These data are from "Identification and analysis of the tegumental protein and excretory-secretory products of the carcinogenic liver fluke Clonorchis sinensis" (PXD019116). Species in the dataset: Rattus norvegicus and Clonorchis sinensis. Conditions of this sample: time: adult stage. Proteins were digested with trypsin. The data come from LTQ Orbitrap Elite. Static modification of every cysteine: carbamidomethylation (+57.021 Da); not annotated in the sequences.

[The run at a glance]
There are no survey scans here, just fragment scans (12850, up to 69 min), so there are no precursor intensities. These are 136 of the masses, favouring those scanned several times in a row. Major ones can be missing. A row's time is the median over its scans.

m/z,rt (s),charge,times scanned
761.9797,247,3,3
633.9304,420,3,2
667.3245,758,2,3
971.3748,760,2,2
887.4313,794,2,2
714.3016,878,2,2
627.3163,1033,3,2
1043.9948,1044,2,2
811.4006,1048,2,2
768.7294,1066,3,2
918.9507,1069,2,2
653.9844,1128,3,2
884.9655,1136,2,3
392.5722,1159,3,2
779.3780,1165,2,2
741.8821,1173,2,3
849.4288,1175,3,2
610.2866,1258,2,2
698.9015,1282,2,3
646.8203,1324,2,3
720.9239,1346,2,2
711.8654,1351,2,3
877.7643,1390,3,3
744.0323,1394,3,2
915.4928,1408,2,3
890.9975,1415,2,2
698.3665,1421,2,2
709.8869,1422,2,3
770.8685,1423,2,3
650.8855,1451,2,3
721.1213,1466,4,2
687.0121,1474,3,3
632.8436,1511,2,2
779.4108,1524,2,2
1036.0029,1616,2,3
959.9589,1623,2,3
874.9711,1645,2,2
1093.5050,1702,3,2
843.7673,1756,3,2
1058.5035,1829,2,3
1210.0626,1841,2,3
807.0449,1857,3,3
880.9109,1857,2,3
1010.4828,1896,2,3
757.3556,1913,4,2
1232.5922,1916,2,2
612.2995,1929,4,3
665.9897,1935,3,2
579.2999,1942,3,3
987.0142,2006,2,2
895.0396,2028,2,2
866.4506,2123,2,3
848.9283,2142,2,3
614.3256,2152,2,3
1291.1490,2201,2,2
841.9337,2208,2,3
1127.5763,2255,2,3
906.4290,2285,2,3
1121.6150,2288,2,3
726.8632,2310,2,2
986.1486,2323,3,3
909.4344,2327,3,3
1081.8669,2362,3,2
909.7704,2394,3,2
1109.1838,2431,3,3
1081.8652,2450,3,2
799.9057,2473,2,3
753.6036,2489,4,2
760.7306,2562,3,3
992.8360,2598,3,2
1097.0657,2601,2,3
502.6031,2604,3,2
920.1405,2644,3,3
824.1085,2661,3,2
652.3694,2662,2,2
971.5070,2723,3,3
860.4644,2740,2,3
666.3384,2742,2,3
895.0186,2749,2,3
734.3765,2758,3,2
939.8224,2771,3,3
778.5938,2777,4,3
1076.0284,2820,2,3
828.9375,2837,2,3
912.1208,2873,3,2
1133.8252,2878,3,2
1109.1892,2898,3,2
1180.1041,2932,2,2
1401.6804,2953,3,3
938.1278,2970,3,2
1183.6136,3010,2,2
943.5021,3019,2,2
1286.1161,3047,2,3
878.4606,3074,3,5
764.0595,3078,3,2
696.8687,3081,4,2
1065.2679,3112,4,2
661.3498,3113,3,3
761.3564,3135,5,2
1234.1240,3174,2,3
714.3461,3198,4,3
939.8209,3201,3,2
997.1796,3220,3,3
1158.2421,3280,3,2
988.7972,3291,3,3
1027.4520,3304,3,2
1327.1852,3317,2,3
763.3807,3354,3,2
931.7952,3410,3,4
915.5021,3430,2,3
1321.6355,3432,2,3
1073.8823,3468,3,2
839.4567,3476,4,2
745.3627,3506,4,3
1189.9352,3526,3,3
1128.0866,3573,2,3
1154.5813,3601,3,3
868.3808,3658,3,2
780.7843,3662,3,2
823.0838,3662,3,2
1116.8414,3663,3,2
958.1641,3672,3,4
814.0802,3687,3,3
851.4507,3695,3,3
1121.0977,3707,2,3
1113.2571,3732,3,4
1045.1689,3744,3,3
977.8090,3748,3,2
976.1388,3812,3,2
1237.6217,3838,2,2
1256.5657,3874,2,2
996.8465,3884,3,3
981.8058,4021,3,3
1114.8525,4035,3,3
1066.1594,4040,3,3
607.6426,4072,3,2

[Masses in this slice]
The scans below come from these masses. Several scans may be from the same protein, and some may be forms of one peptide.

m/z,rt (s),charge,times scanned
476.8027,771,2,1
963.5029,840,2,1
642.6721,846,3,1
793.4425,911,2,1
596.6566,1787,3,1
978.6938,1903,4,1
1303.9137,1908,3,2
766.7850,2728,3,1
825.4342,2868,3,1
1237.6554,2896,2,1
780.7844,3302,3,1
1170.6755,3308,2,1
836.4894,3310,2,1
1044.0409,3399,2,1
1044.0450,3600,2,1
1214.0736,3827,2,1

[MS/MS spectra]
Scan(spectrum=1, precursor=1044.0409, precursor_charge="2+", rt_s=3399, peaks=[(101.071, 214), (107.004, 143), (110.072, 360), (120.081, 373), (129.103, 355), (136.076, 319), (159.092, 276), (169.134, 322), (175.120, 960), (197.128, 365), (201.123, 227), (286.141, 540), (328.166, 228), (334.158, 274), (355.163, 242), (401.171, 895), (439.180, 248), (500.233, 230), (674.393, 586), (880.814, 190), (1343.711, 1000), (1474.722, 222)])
Hits:
1. DGLDVLMPVMINDASLLDR (highly likely, 90%)
Fragment assignments: y1 175.120; y6 674.393; y12 1343.711; b3 286.141; b4 401.171; b5 500.233; internal PV-CO 169.134; internal PV 197.128

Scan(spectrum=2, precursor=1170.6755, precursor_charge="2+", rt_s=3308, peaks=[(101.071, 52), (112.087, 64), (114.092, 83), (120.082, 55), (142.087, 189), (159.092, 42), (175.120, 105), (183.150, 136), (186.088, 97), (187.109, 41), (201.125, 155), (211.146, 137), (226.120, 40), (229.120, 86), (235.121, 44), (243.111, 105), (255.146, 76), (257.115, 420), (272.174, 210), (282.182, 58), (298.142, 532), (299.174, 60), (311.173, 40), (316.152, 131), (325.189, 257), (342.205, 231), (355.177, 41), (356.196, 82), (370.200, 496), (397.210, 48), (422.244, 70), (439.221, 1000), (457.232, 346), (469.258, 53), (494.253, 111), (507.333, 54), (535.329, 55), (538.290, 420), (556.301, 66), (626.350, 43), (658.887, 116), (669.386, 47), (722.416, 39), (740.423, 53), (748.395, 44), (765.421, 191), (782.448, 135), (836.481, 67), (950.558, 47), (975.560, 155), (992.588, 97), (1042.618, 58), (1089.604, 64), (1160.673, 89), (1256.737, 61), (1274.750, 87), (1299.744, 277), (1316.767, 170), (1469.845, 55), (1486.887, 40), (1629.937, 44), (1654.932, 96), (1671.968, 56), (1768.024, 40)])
Hits:
1. [Acetyl]-VDLSVLGQGIPLNPLPAWRPR (almost certain, 99%)
Fragment assignments: y1 175.120; y2 272.174; y6 782.448; y8 992.588; y11 1316.767; y11++ 658.887; y15 1671.968; y15++ 836.481; y19++ 1042.618; b1 142.087; b2 257.115; b3 370.200; b4 457.232; b5 556.301; b6 669.386; y2-NH3 255.146; y6-NH3 765.421; y8-NH3 975.560; y9-NH3 1089.604; y11-NH3 1299.744; y13-NH3 1469.845; y15-NH3 1654.932; y16-NH3 1768.024; b4-H2O 439.221; b5-H2O 538.290; a1 114.092; a2 229.120; a3 342.205; internal IP-CO 183.150; internal GQ 186.088; internal SV 187.109; internal LS 201.125; internal IP 211.146; internal GQG 243.111; internal LPA 282.182; internal DLS-H2O 298.142; internal LGQ 299.174; internal DLS 316.152; internal PLN 325.189; internal PAW 355.177; internal LGQG 356.196; internal PLNP 422.244; internal PLNPL 535.329; Q immonium 101.071; R-NH3 immonium 112.087; W immonium 159.092

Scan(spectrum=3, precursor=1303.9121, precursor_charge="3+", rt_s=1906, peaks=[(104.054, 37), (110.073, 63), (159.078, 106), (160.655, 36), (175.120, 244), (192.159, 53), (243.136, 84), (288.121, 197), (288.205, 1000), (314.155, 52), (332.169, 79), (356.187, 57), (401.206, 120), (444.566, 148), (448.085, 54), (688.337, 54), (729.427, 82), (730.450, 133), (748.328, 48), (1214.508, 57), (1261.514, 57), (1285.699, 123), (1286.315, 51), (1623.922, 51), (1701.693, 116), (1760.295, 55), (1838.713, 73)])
Hits:
1. TGELLVDVASDQTSCHNPFHGGYYPCGYTYEESR (about even, 60%)
Fragment assignments: y1 175.120; y10 1261.514; y14 1701.693; b2 159.078; b3 288.121; b4 401.206; H immonium 110.073

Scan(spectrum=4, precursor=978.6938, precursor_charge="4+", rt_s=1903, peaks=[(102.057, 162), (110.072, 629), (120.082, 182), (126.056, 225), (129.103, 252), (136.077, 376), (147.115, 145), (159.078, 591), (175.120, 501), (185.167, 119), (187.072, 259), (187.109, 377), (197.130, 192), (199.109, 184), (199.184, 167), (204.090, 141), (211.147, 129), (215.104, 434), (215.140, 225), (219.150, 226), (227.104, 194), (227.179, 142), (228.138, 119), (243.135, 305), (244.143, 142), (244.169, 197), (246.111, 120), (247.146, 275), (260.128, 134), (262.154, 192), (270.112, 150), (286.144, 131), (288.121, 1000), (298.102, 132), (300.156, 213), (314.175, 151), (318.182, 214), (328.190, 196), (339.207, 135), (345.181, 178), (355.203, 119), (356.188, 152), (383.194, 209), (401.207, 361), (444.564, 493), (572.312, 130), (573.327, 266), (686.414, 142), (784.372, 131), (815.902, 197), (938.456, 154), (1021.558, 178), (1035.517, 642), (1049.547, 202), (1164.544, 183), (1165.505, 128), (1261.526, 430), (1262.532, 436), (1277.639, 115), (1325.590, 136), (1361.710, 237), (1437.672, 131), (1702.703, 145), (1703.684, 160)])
Hits:
1. TGELLVDVASDQTSCHNPFHGGYYPCGYTYEESR picked at isotope +2 (less likely, 30%)
2. TGELLVDVASDQTSCHN[Deamidated]PFHGGYYPCGYTYEESR picked at isotope +1 (less likely, 25%)
3. TGELLVDVASDQ[Deamidated]TSCHNPFHGGYYPCGYTYEESR picked at isotope +1 (less likely, 5%)
Either deamidation, or the instrument picked a heavier isotope.
Fragment assignments for the leading candidate: y1 175.120; y2 262.154; y10 1261.526; b2 159.078; b3 288.121; b4 401.207; y2-H2O 244.143; b3-H2O 270.112; b4-H2O 383.194; a3 260.128; internal DVA 286.144; internal GEL 300.156; internal VDV 314.175; internal LVD 328.190; E immonium 102.057; H immonium 110.072; F immonium 120.082; Y immonium 136.077; y10 isotope 1262.532

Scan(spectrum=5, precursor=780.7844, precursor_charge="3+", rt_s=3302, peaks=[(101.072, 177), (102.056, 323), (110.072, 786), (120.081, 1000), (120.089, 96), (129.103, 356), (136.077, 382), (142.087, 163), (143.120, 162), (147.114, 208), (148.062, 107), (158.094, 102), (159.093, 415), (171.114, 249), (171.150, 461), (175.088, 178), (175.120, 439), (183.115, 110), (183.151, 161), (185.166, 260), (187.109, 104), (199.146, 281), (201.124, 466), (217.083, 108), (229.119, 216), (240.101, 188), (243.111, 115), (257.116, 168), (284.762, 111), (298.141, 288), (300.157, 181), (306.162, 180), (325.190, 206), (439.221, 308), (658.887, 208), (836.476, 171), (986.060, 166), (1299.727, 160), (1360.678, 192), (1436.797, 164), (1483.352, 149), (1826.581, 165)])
Same neutral mass as scan 2, in a different charge state and at about the same time. Shared peaks include scan 2's b1, b2, y1, y11++ and y15++.
Hits:
1. [Acetyl]-VDLSVLGQGIPLNPLPAWRPR (highly likely, 90%)
Fragment assignments: y1 175.120; y11++ 658.887; y15++ 836.476; y18++ 986.060; b1 142.087; b2 257.116; y1-NH3 158.094; y11-NH3 1299.727; b4-H2O 439.221; a2 229.119; internal GQG 243.111; internal PLN 325.190; Q immonium 101.072; W immonium 159.093

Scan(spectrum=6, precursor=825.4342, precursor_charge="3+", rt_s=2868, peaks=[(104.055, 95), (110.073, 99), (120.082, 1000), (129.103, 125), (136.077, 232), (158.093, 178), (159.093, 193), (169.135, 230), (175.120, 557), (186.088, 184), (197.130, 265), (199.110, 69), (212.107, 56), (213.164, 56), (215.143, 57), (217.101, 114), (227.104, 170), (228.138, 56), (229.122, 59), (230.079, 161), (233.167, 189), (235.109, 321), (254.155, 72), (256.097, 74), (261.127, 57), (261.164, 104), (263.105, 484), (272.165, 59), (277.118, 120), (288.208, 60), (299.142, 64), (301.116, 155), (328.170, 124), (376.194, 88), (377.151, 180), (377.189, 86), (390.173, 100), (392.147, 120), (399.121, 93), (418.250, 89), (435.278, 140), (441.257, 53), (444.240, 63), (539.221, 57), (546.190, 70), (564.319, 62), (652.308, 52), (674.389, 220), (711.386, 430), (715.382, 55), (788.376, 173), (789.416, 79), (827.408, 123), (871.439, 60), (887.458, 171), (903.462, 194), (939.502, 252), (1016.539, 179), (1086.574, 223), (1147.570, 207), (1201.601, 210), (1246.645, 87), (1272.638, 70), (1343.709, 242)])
Against scan 1, the neutral mass is about 387.21 Da heavier. Recurring here: that scan's y1, y6 and y12. Shifted by that mass: that scan's b4 to 788.376 (b8 here), b5 to 887.458 (b9 here).
Hits:
1. TASKDGLDVLMPVMINDASLLDR (highly likely, 90%)
Fragment assignments: y1 175.120; y6 674.389; y7 789.416; y8 903.462; y9 1016.539; y10 1147.570; y11 1246.645; y12 1343.709; b8 788.376; b9 887.458; y1-NH3 158.093; b7-H2O++ 328.170; internal ASL 272.165; internal NDA 301.116; internal VLMP 441.257; M immonium 104.055

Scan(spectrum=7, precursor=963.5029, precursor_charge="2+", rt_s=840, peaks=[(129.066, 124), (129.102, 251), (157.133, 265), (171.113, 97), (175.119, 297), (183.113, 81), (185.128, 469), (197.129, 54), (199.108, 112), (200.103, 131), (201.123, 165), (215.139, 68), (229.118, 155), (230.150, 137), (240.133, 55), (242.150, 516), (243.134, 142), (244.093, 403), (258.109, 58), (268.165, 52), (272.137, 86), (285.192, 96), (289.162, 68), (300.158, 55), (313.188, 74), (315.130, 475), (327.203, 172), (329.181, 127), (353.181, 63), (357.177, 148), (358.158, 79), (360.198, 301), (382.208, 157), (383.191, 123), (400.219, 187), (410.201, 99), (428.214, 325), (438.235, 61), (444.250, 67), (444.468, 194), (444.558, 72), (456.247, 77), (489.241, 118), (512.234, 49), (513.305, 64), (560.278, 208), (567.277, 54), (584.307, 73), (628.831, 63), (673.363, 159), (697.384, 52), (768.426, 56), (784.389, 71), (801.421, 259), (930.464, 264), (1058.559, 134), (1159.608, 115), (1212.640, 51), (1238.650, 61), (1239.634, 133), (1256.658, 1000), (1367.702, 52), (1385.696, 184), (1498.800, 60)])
Hits:
1. LAGADLEPTKEQLAEANR (almost certain, 99%)
Fragment assignments: y1 175.119; y2 289.162; y3 360.198; y4 489.241; y5 560.278; y6 673.363; y7 801.421; y8 930.464; y9 1058.559; y10 1159.608; y11 1256.658; y11++ 628.831; y12 1385.696; b2 185.128; b3 242.150; b4 313.188; b5 428.214; y2-NH3 272.137; y7-NH3 784.389; y11-H2O 1238.650; y11-NH3 1239.634; y12-H2O 1367.702; b5-H2O 410.201; a2 157.133; a4 285.192; a5 400.219; internal AG 129.066; internal PT-CO 171.113; internal PT 199.108; internal AGA 200.103; internal DL-CO 201.123; internal LE-CO 215.139; internal DL 229.118; internal TK 230.150; internal LE 243.134; internal GAD 244.093; internal EQ 258.109; internal EAN 315.130; internal PTK 327.203; internal GADL 357.177; internal DLE 358.158; internal EPTK 456.247; internal PTKEQ 584.307; internal PTKEQL 697.384

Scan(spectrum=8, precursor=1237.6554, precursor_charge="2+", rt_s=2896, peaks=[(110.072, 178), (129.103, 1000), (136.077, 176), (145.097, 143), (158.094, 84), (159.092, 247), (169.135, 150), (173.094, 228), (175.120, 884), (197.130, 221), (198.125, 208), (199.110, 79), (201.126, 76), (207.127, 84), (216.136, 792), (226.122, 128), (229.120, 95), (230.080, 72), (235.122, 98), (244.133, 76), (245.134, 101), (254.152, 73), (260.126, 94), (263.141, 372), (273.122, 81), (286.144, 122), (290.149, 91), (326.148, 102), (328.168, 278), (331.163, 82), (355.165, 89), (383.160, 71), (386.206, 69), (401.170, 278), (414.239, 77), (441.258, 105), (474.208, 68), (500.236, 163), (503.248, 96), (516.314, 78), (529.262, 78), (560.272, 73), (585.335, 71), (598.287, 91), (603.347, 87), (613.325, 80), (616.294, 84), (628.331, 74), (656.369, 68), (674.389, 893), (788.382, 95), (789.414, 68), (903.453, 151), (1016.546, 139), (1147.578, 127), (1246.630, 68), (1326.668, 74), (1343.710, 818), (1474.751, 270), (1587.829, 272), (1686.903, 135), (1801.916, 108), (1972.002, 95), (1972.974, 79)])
Same neutral mass as scan 6, at another charge and at about the same time. The peaks in common include that scan's y1, y6, y7, y8, y9, y10, y11 and y12.
Hits:
1. TASKDGLDVLMPVMINDASLLDR (almost certain, 99%)
Fragment assignments: y1 175.120; y2 290.149; y4 516.314; y5 603.347; y6 674.389; y7 789.414; y8 903.453; y9 1016.546; y10 1147.578; y11 1246.630; y12 1343.710; y13 1474.751; y14 1587.829; y15 1686.903; y16 1801.916; y18 1972.002; b2 173.094; b3 260.126; b5 503.248; b6 560.272; b8 788.382; y1-NH3 158.094; y2-NH3 273.122; y3-NH3 386.206; y5-H2O 585.335; y6-H2O 656.369; y12-NH3 1326.668; a2 145.097; internal PV-CO 169.135; internal PV 197.130; internal SK-H2O 198.125; internal SL 201.126; internal SK 216.136; internal LD 229.120; internal ND 230.080; internal KD 244.133; internal LM 245.134; internal DGL 286.144; internal MPV 328.168; internal SKD 331.163; internal DGLD 401.170; internal KDGL 414.239; internal VLMP 441.258; internal MIND 474.208

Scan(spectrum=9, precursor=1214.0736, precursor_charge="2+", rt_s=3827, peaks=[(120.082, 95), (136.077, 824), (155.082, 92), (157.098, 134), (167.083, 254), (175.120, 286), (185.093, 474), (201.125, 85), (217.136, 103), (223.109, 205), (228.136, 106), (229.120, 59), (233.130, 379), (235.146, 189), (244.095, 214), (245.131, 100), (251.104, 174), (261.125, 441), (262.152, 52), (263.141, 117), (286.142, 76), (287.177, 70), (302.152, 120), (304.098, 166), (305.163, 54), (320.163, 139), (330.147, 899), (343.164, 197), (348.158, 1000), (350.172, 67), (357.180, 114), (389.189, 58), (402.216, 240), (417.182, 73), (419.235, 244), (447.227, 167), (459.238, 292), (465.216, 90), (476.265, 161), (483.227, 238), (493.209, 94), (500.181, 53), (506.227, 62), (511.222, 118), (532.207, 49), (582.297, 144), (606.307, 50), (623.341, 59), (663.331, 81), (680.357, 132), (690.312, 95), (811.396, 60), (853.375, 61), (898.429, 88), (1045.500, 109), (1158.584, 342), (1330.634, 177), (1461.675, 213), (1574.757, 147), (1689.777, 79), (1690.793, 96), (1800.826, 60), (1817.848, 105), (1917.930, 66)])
Hits:
1. YPSYVQDIMGDIFSMGFGPFR (almost certain, 99%)
Fragment assignments: y1 175.120; y4 476.265; y5 623.341; y6 680.357; y7 811.396; y8 898.429; y9 1045.500; y10 1158.584; y12 1330.634; y13 1461.675; y14 1574.757; y15 1689.777; y16 1817.848; b2 261.125; b3 348.158; b4 511.222; b7 853.375; y2-NH3 305.163; y3-NH3 402.216; y4-NH3 459.238; y5-NH3 606.307; y6-NH3 663.331; y16-NH3 1800.826; b3-H2O 330.147; b4-H2O 493.209; a2 233.130; a3 320.163; a4 483.227; internal GP 155.082; internal PS-CO 157.098; internal PS-H2O 167.083; internal PS 185.093; internal DI-CO 201.125; internal PF-CO 217.136; internal SY-CO 223.109; internal VQ 228.136; internal DI 229.120; internal YV-CO 235.146; internal QD 244.095; internal PF 245.131; internal SY 251.104; internal YV 263.141; internal GDI 286.142; internal FGP 302.152; internal MGD 304.098; internal VQD 343.164; internal SYV 350.172; internal QDI 357.180; internal DIMG 417.182; internal PSYV 447.227; internal YVQD 506.227; internal PSYVQD 690.312; F immonium 120.082; Y immonium 136.077; y15 isotope 1690.793

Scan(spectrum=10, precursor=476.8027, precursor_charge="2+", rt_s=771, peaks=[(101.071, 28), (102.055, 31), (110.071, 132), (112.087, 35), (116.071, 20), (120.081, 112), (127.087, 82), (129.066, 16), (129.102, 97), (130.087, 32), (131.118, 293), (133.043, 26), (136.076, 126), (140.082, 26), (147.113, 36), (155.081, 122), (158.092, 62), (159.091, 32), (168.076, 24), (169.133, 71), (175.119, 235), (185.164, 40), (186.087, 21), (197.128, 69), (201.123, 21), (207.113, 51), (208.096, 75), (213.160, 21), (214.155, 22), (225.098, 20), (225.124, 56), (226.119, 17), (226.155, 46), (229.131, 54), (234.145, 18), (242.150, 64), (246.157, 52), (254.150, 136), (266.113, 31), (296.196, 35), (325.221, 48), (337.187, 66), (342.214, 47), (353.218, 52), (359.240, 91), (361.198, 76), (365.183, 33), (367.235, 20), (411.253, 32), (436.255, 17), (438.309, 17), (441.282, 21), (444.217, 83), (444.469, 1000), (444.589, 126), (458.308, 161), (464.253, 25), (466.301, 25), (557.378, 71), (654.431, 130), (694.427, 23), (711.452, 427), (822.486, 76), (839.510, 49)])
Hits:
1. LQGPVVLAR (almost certain, 99%)
Fragment assignments: y1 175.119; y2 246.157; y3 359.240; y4 458.308; y5 557.378; y6 654.431; y7 711.452; y8 839.510; b2 242.150; y1-NH3 158.092; y2-NH3 229.131; y3-NH3 342.214; y4-NH3 441.282; y7-NH3 694.427; y8-NH3 822.486; b2-NH3 225.124; a2 214.155; internal GPV 254.150; internal PVV 296.196; internal GPVV 353.218; Q immonium 101.071; R-NH3 immonium 112.087

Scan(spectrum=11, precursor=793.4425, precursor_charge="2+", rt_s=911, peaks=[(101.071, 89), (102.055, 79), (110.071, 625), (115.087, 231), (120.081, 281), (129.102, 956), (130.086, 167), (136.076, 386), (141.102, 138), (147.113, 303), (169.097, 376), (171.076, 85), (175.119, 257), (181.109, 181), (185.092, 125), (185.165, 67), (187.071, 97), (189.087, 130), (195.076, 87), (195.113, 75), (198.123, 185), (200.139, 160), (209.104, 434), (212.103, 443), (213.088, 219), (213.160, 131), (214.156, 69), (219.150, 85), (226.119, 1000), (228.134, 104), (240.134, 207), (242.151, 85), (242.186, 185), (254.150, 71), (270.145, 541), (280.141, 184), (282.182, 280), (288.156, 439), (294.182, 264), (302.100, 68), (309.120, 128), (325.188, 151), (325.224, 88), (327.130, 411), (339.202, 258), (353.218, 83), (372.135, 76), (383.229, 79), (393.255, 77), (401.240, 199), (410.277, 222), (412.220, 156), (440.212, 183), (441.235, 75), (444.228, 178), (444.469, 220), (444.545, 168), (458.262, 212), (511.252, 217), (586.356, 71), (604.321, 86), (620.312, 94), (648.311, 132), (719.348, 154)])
Hits:
1. DPNIAHAPALKPQLT (almost certain, 99%)
Fragment assignments: y4 458.262; y5 586.356; b2 213.088; b3 327.130; b4 440.212; b5 511.252; b6 648.311; b7 719.348; y1-H2O 102.055; y4-NH3 441.235; b2-H2O 195.076; b3-H2O 309.120; a2 185.092; a4 412.220; a6 620.312; internal APA 240.134; internal AHA 280.141; internal PAL 282.182; internal PNI 325.188; internal PQL 339.202; internal APAL 353.218; internal PALK 410.277; internal PNIAHA 604.321; Q immonium 101.071; H immonium 110.071

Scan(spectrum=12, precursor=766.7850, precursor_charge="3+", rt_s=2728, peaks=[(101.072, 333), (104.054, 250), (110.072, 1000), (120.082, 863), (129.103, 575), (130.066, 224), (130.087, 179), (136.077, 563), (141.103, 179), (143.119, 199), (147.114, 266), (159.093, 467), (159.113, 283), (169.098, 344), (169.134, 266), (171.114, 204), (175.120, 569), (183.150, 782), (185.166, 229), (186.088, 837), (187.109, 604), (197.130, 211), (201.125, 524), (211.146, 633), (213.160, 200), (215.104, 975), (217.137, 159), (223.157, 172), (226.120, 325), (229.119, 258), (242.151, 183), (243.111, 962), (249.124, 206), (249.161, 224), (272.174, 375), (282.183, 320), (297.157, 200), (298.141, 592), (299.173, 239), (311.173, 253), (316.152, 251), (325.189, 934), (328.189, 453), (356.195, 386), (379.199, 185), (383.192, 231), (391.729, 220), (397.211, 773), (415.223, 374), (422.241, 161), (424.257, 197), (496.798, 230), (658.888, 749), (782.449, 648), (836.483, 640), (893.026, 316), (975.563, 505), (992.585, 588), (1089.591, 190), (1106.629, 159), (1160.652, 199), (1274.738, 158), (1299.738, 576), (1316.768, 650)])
Relative to scan 5, this peptide measures about 42.00 Da lighter. The peaks in common include scan 5's y1, y11++ and y15++.
Hits:
1. VDLSVLGQGIPLNPLPAWRPR (almost certain, 99%)
Fragment assignments: y1 175.120; y2 272.174; y6 782.449; y6++ 391.729; y8 992.585; y8++ 496.798; y9 1106.629; y11 1316.768; y11++ 658.888; y15++ 836.483; y16++ 893.026; b2 215.104; b3 328.189; b4 415.223; y4-NH3++ 299.173; y8-NH3 975.563; y11-NH3 1299.738; b4-H2O 397.211; a2 187.109; internal GQG 243.111; internal LPA 282.183; internal DLS-H2O 298.141; internal DLS 316.152; internal PLN 325.189; internal LGQG 356.195; internal PLNP 422.241; Q immonium 101.072; W immonium 159.093

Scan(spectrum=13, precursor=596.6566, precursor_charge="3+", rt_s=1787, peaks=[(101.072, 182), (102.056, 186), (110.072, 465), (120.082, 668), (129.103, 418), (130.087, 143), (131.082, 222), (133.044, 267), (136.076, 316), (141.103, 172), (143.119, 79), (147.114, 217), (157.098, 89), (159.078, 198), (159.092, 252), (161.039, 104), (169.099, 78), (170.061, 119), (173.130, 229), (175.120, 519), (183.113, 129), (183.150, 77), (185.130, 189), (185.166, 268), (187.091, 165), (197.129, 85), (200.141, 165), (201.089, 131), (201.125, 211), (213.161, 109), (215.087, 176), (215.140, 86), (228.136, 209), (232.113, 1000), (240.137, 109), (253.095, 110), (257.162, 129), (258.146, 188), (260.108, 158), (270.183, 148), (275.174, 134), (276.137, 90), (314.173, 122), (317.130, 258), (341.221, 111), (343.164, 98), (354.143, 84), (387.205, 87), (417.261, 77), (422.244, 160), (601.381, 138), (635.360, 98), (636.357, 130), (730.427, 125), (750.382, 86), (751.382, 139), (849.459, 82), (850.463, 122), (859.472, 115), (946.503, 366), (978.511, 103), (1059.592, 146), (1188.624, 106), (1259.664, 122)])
Hits:
1. CVGVIAEISEEALNKR (almost certain, 99%)
Fragment assignments: y1 175.120; y3 417.261; y5 601.381; y6 730.427; y7 859.472; y8 946.503; y9 1059.592; y10 1188.624; y11 1259.664; b2 260.108; b3 317.130; y4-NH3++ 257.162; a1 133.044; a2 232.113; internal GVI 270.183; internal IAE 314.173; internal GVIA 341.221; E immonium 102.056

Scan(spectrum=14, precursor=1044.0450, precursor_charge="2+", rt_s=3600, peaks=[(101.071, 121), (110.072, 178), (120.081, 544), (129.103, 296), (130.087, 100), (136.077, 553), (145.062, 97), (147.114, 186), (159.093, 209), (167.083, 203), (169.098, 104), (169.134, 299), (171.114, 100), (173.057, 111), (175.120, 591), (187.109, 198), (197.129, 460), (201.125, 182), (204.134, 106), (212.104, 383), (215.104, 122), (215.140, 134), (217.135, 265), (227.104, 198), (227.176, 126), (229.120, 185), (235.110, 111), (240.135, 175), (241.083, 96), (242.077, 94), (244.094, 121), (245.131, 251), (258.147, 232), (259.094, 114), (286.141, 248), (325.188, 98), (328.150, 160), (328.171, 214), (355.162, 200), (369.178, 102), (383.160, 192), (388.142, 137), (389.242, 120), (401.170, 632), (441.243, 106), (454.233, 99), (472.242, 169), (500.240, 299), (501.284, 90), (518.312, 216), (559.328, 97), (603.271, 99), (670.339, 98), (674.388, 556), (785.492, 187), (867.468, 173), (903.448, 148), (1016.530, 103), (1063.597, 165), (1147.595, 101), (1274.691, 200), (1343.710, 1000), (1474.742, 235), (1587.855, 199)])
The same precursor as scan 1, but 3 min later. The peaks in common include scan 1's b3, b4, b5, y1, y6 and y12.
Hits:
1. DGLDVLMPVMINDASLLDR (almost certain, 99%)
Fragment assignments: y1 175.120; y6 674.388; y8 903.448; y9 1016.530; y10 1147.595; y12 1343.710; y13 1474.742; y14 1587.855; b2 173.057; b3 286.141; b4 401.170; b5 500.240; b4-H2O 383.160; a2 145.062; a3 258.147; a5 472.242; internal MPV 328.171

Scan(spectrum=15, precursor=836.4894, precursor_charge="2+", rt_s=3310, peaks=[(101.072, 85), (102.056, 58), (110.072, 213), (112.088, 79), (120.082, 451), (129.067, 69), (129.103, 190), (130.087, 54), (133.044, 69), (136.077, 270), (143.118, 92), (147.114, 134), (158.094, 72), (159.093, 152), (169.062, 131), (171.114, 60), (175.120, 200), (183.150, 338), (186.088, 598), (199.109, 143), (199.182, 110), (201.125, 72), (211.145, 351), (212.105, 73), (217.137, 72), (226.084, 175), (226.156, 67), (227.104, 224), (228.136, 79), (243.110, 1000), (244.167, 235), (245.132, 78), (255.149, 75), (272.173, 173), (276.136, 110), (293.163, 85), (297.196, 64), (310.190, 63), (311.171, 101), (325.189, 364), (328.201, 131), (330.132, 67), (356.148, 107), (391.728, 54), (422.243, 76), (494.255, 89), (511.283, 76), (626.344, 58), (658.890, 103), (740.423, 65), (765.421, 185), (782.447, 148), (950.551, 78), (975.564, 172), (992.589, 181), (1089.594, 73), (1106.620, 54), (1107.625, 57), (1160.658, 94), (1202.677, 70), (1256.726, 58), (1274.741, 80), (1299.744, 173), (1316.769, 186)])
Relative to scan 12, the neutral mass is about 626.37 Da lighter. The peaks in common include scan 12's y1, y2, y6, y8, y9, y11 and y11++.
Hits:
1. GQGIPLNPLPAWRPR (almost certain, 99%)
Fragment assignments: y1 175.120; y2 272.173; y6 782.447; y8 992.589; y9 1106.620; y11 1316.769; y11++ 658.890; b2 186.088; b3 243.110; y2-NH3 255.149; y6-NH3 765.421; y8-NH3 975.564; y9-NH3 1089.594; y10-NH3 1202.677; y11-NH3 1299.744; b2-NH3 169.062; b3-NH3 226.084; b14-H2O++ 740.423; a2 158.094; internal GI-CO 143.118; internal GI 171.114; internal IP-CO 183.150; internal IP 211.145; internal NP 212.105; internal LN 228.136; internal PLN 325.189; internal PLNP 422.243; internal PAWR 511.283; Q immonium 101.072; R-NH3 immonium 112.088; W immonium 159.093; y9 isotope 1107.625

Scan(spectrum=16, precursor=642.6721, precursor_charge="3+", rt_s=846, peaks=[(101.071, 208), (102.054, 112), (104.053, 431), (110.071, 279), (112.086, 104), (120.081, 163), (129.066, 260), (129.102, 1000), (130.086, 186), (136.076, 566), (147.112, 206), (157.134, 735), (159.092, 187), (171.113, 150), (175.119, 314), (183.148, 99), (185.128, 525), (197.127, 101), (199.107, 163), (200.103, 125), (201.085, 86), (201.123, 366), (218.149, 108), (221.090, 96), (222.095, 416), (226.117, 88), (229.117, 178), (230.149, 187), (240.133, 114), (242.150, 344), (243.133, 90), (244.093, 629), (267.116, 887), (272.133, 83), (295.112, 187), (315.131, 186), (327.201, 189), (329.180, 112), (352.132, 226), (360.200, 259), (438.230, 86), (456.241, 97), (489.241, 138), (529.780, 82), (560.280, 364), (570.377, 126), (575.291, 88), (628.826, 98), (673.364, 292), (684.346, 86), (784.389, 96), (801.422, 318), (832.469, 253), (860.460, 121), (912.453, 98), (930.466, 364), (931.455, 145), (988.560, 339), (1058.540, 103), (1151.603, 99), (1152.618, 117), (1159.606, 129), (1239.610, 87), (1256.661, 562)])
Same neutral mass as scan 7, at another charge and at about the same time. Recurring here: that scan's y4, y5, y6, y7, y8, y10, y11 and y11++.
Hits:
1. LAGADLEPTKEQLAEANR (almost certain, 99%)
Fragment assignments: y1 175.119; y3 360.200; y4 489.241; y5 560.280; y6 673.364; y7 801.422; y8 930.466; y9++ 529.780; y10 1159.606; y11 1256.661; y11++ 628.826; b2 185.128; b3 242.150; y2-NH3 272.133; y7-NH3 784.389; y8-H2O 912.453; y12-H2O++ 684.346; a2 157.134; internal AGA 200.103; internal GAD 244.093; internal EAN 315.131; internal PTK 327.201; internal EPTK 456.241; Q immonium 101.071; E immonium 102.054; R-NH3 immonium 112.086

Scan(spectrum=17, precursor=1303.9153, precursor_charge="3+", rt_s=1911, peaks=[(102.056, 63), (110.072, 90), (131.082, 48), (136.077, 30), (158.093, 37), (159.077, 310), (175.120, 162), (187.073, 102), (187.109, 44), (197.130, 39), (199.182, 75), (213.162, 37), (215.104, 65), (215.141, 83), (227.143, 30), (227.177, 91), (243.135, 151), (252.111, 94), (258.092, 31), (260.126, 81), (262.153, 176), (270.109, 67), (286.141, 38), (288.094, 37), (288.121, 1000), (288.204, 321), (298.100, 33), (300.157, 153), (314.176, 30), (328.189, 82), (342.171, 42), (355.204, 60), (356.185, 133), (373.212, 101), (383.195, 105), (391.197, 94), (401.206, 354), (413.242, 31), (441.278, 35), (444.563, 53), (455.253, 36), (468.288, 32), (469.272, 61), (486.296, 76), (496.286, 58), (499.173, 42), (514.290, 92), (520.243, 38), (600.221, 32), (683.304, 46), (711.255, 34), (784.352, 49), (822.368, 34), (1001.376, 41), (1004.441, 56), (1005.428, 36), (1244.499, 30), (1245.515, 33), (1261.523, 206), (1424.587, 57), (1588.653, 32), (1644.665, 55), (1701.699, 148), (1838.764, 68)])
Hits:
1. TGELLVDVASDQTSCHNPFHGGYYPCGYTYEESR (highly likely, 90%)
Fragment assignments: y1 175.120; y2 262.153; y3 391.197; y4 520.243; y5 683.304; y6 784.352; y8 1004.441; y10 1261.523; y11 1424.587; y13 1644.665; y14 1701.699; y15 1838.764; b2 159.077; b3 288.121; b4 401.206; b5 514.290; y1-NH3 158.093; y4-NH3++ 252.111; y10-NH3 1244.499; b3-H2O 270.109; b4-H2O 383.195; a2 131.082; a3 260.126; a4 373.212; a5 486.296; internal GE 187.073; internal VD-CO 187.109; internal LL-CO 199.182; internal LV 213.162; internal VD 215.104; internal EL-CO 215.141; internal LL 227.177; internal EL 243.135; internal PC 258.092; internal DVA 286.141; internal CH 298.100; internal GEL 300.157; internal LVD 328.189; internal GELL 413.242; internal SCHN 499.173; E immonium 102.056; H immonium 110.072; Y immonium 136.077

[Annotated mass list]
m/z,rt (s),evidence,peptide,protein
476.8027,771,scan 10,LQGPVVLAR,urocanate hydratase (A0A419PFN1)
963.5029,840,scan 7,LAGADLEPTKEQLAEANR,urocanate hydratase (A0A419PFN1)
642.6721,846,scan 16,LAGADLEPTKEQLAEANR,urocanate hydratase (A0A419PFN1)
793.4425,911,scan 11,DPNIAHAPALKPQLT,urocanate hydratase (A0A419PFN1)
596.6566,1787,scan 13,CVGVIAEISEEALNKR,urocanate hydratase (A0A419PFN1)
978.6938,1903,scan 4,TGELLVDVASDQTSCHNPFHGGYYPCGYTYEESR picked at isotope +2 (only a guess),"urocanate hydratase (A0A419PFN1), if the peptide is right"
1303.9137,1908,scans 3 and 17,TGELLVDVASDQTSCHNPFHGGYYPCGYTYEESR,urocanate hydratase (A0A419PFN1)
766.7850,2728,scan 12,VDLSVLGQGIPLNPLPAWRPR,urocanate hydratase (A0A419PFN1)
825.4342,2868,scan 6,TASKDGLDVLMPVMINDASLLDR,urocanate hydratase (A0A419PFN1)
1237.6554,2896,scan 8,TASKDGLDVLMPVMINDASLLDR,urocanate hydratase (A0A419PFN1)
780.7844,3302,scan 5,[Acetyl]-VDLSVLGQGIPLNPLPAWRPR,urocanate hydratase (A0A419PFN1)
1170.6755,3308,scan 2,[Acetyl]-VDLSVLGQGIPLNPLPAWRPR,urocanate hydratase (A0A419PFN1)
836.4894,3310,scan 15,GQGIPLNPLPAWRPR,urocanate hydratase (A0A419PFN1)
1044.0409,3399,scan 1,DGLDVLMPVMINDASLLDR,urocanate hydratase (A0A419PFN1)
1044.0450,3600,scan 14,DGLDVLMPVMINDASLLDR,urocanate hydratase (A0A419PFN1)
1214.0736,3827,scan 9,YPSYVQDIMGDIFSMGFGPFR,urocanate hydratase (A0A419PFN1)

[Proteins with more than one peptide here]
- Scans 1, 2, 5, 6, 7, 8, 9, 10, 11, 12, 13, 14, 15, 16 and 17: 10 peptides of urocanate hydratase (CSKR_102215, A0A419PFN1). These scans cover residues 2-37, 271-286, 338-371, 419-436, 445-465, 551-559 and 671-693 of its 701 residues. Scans 3 and 4 may belong here too.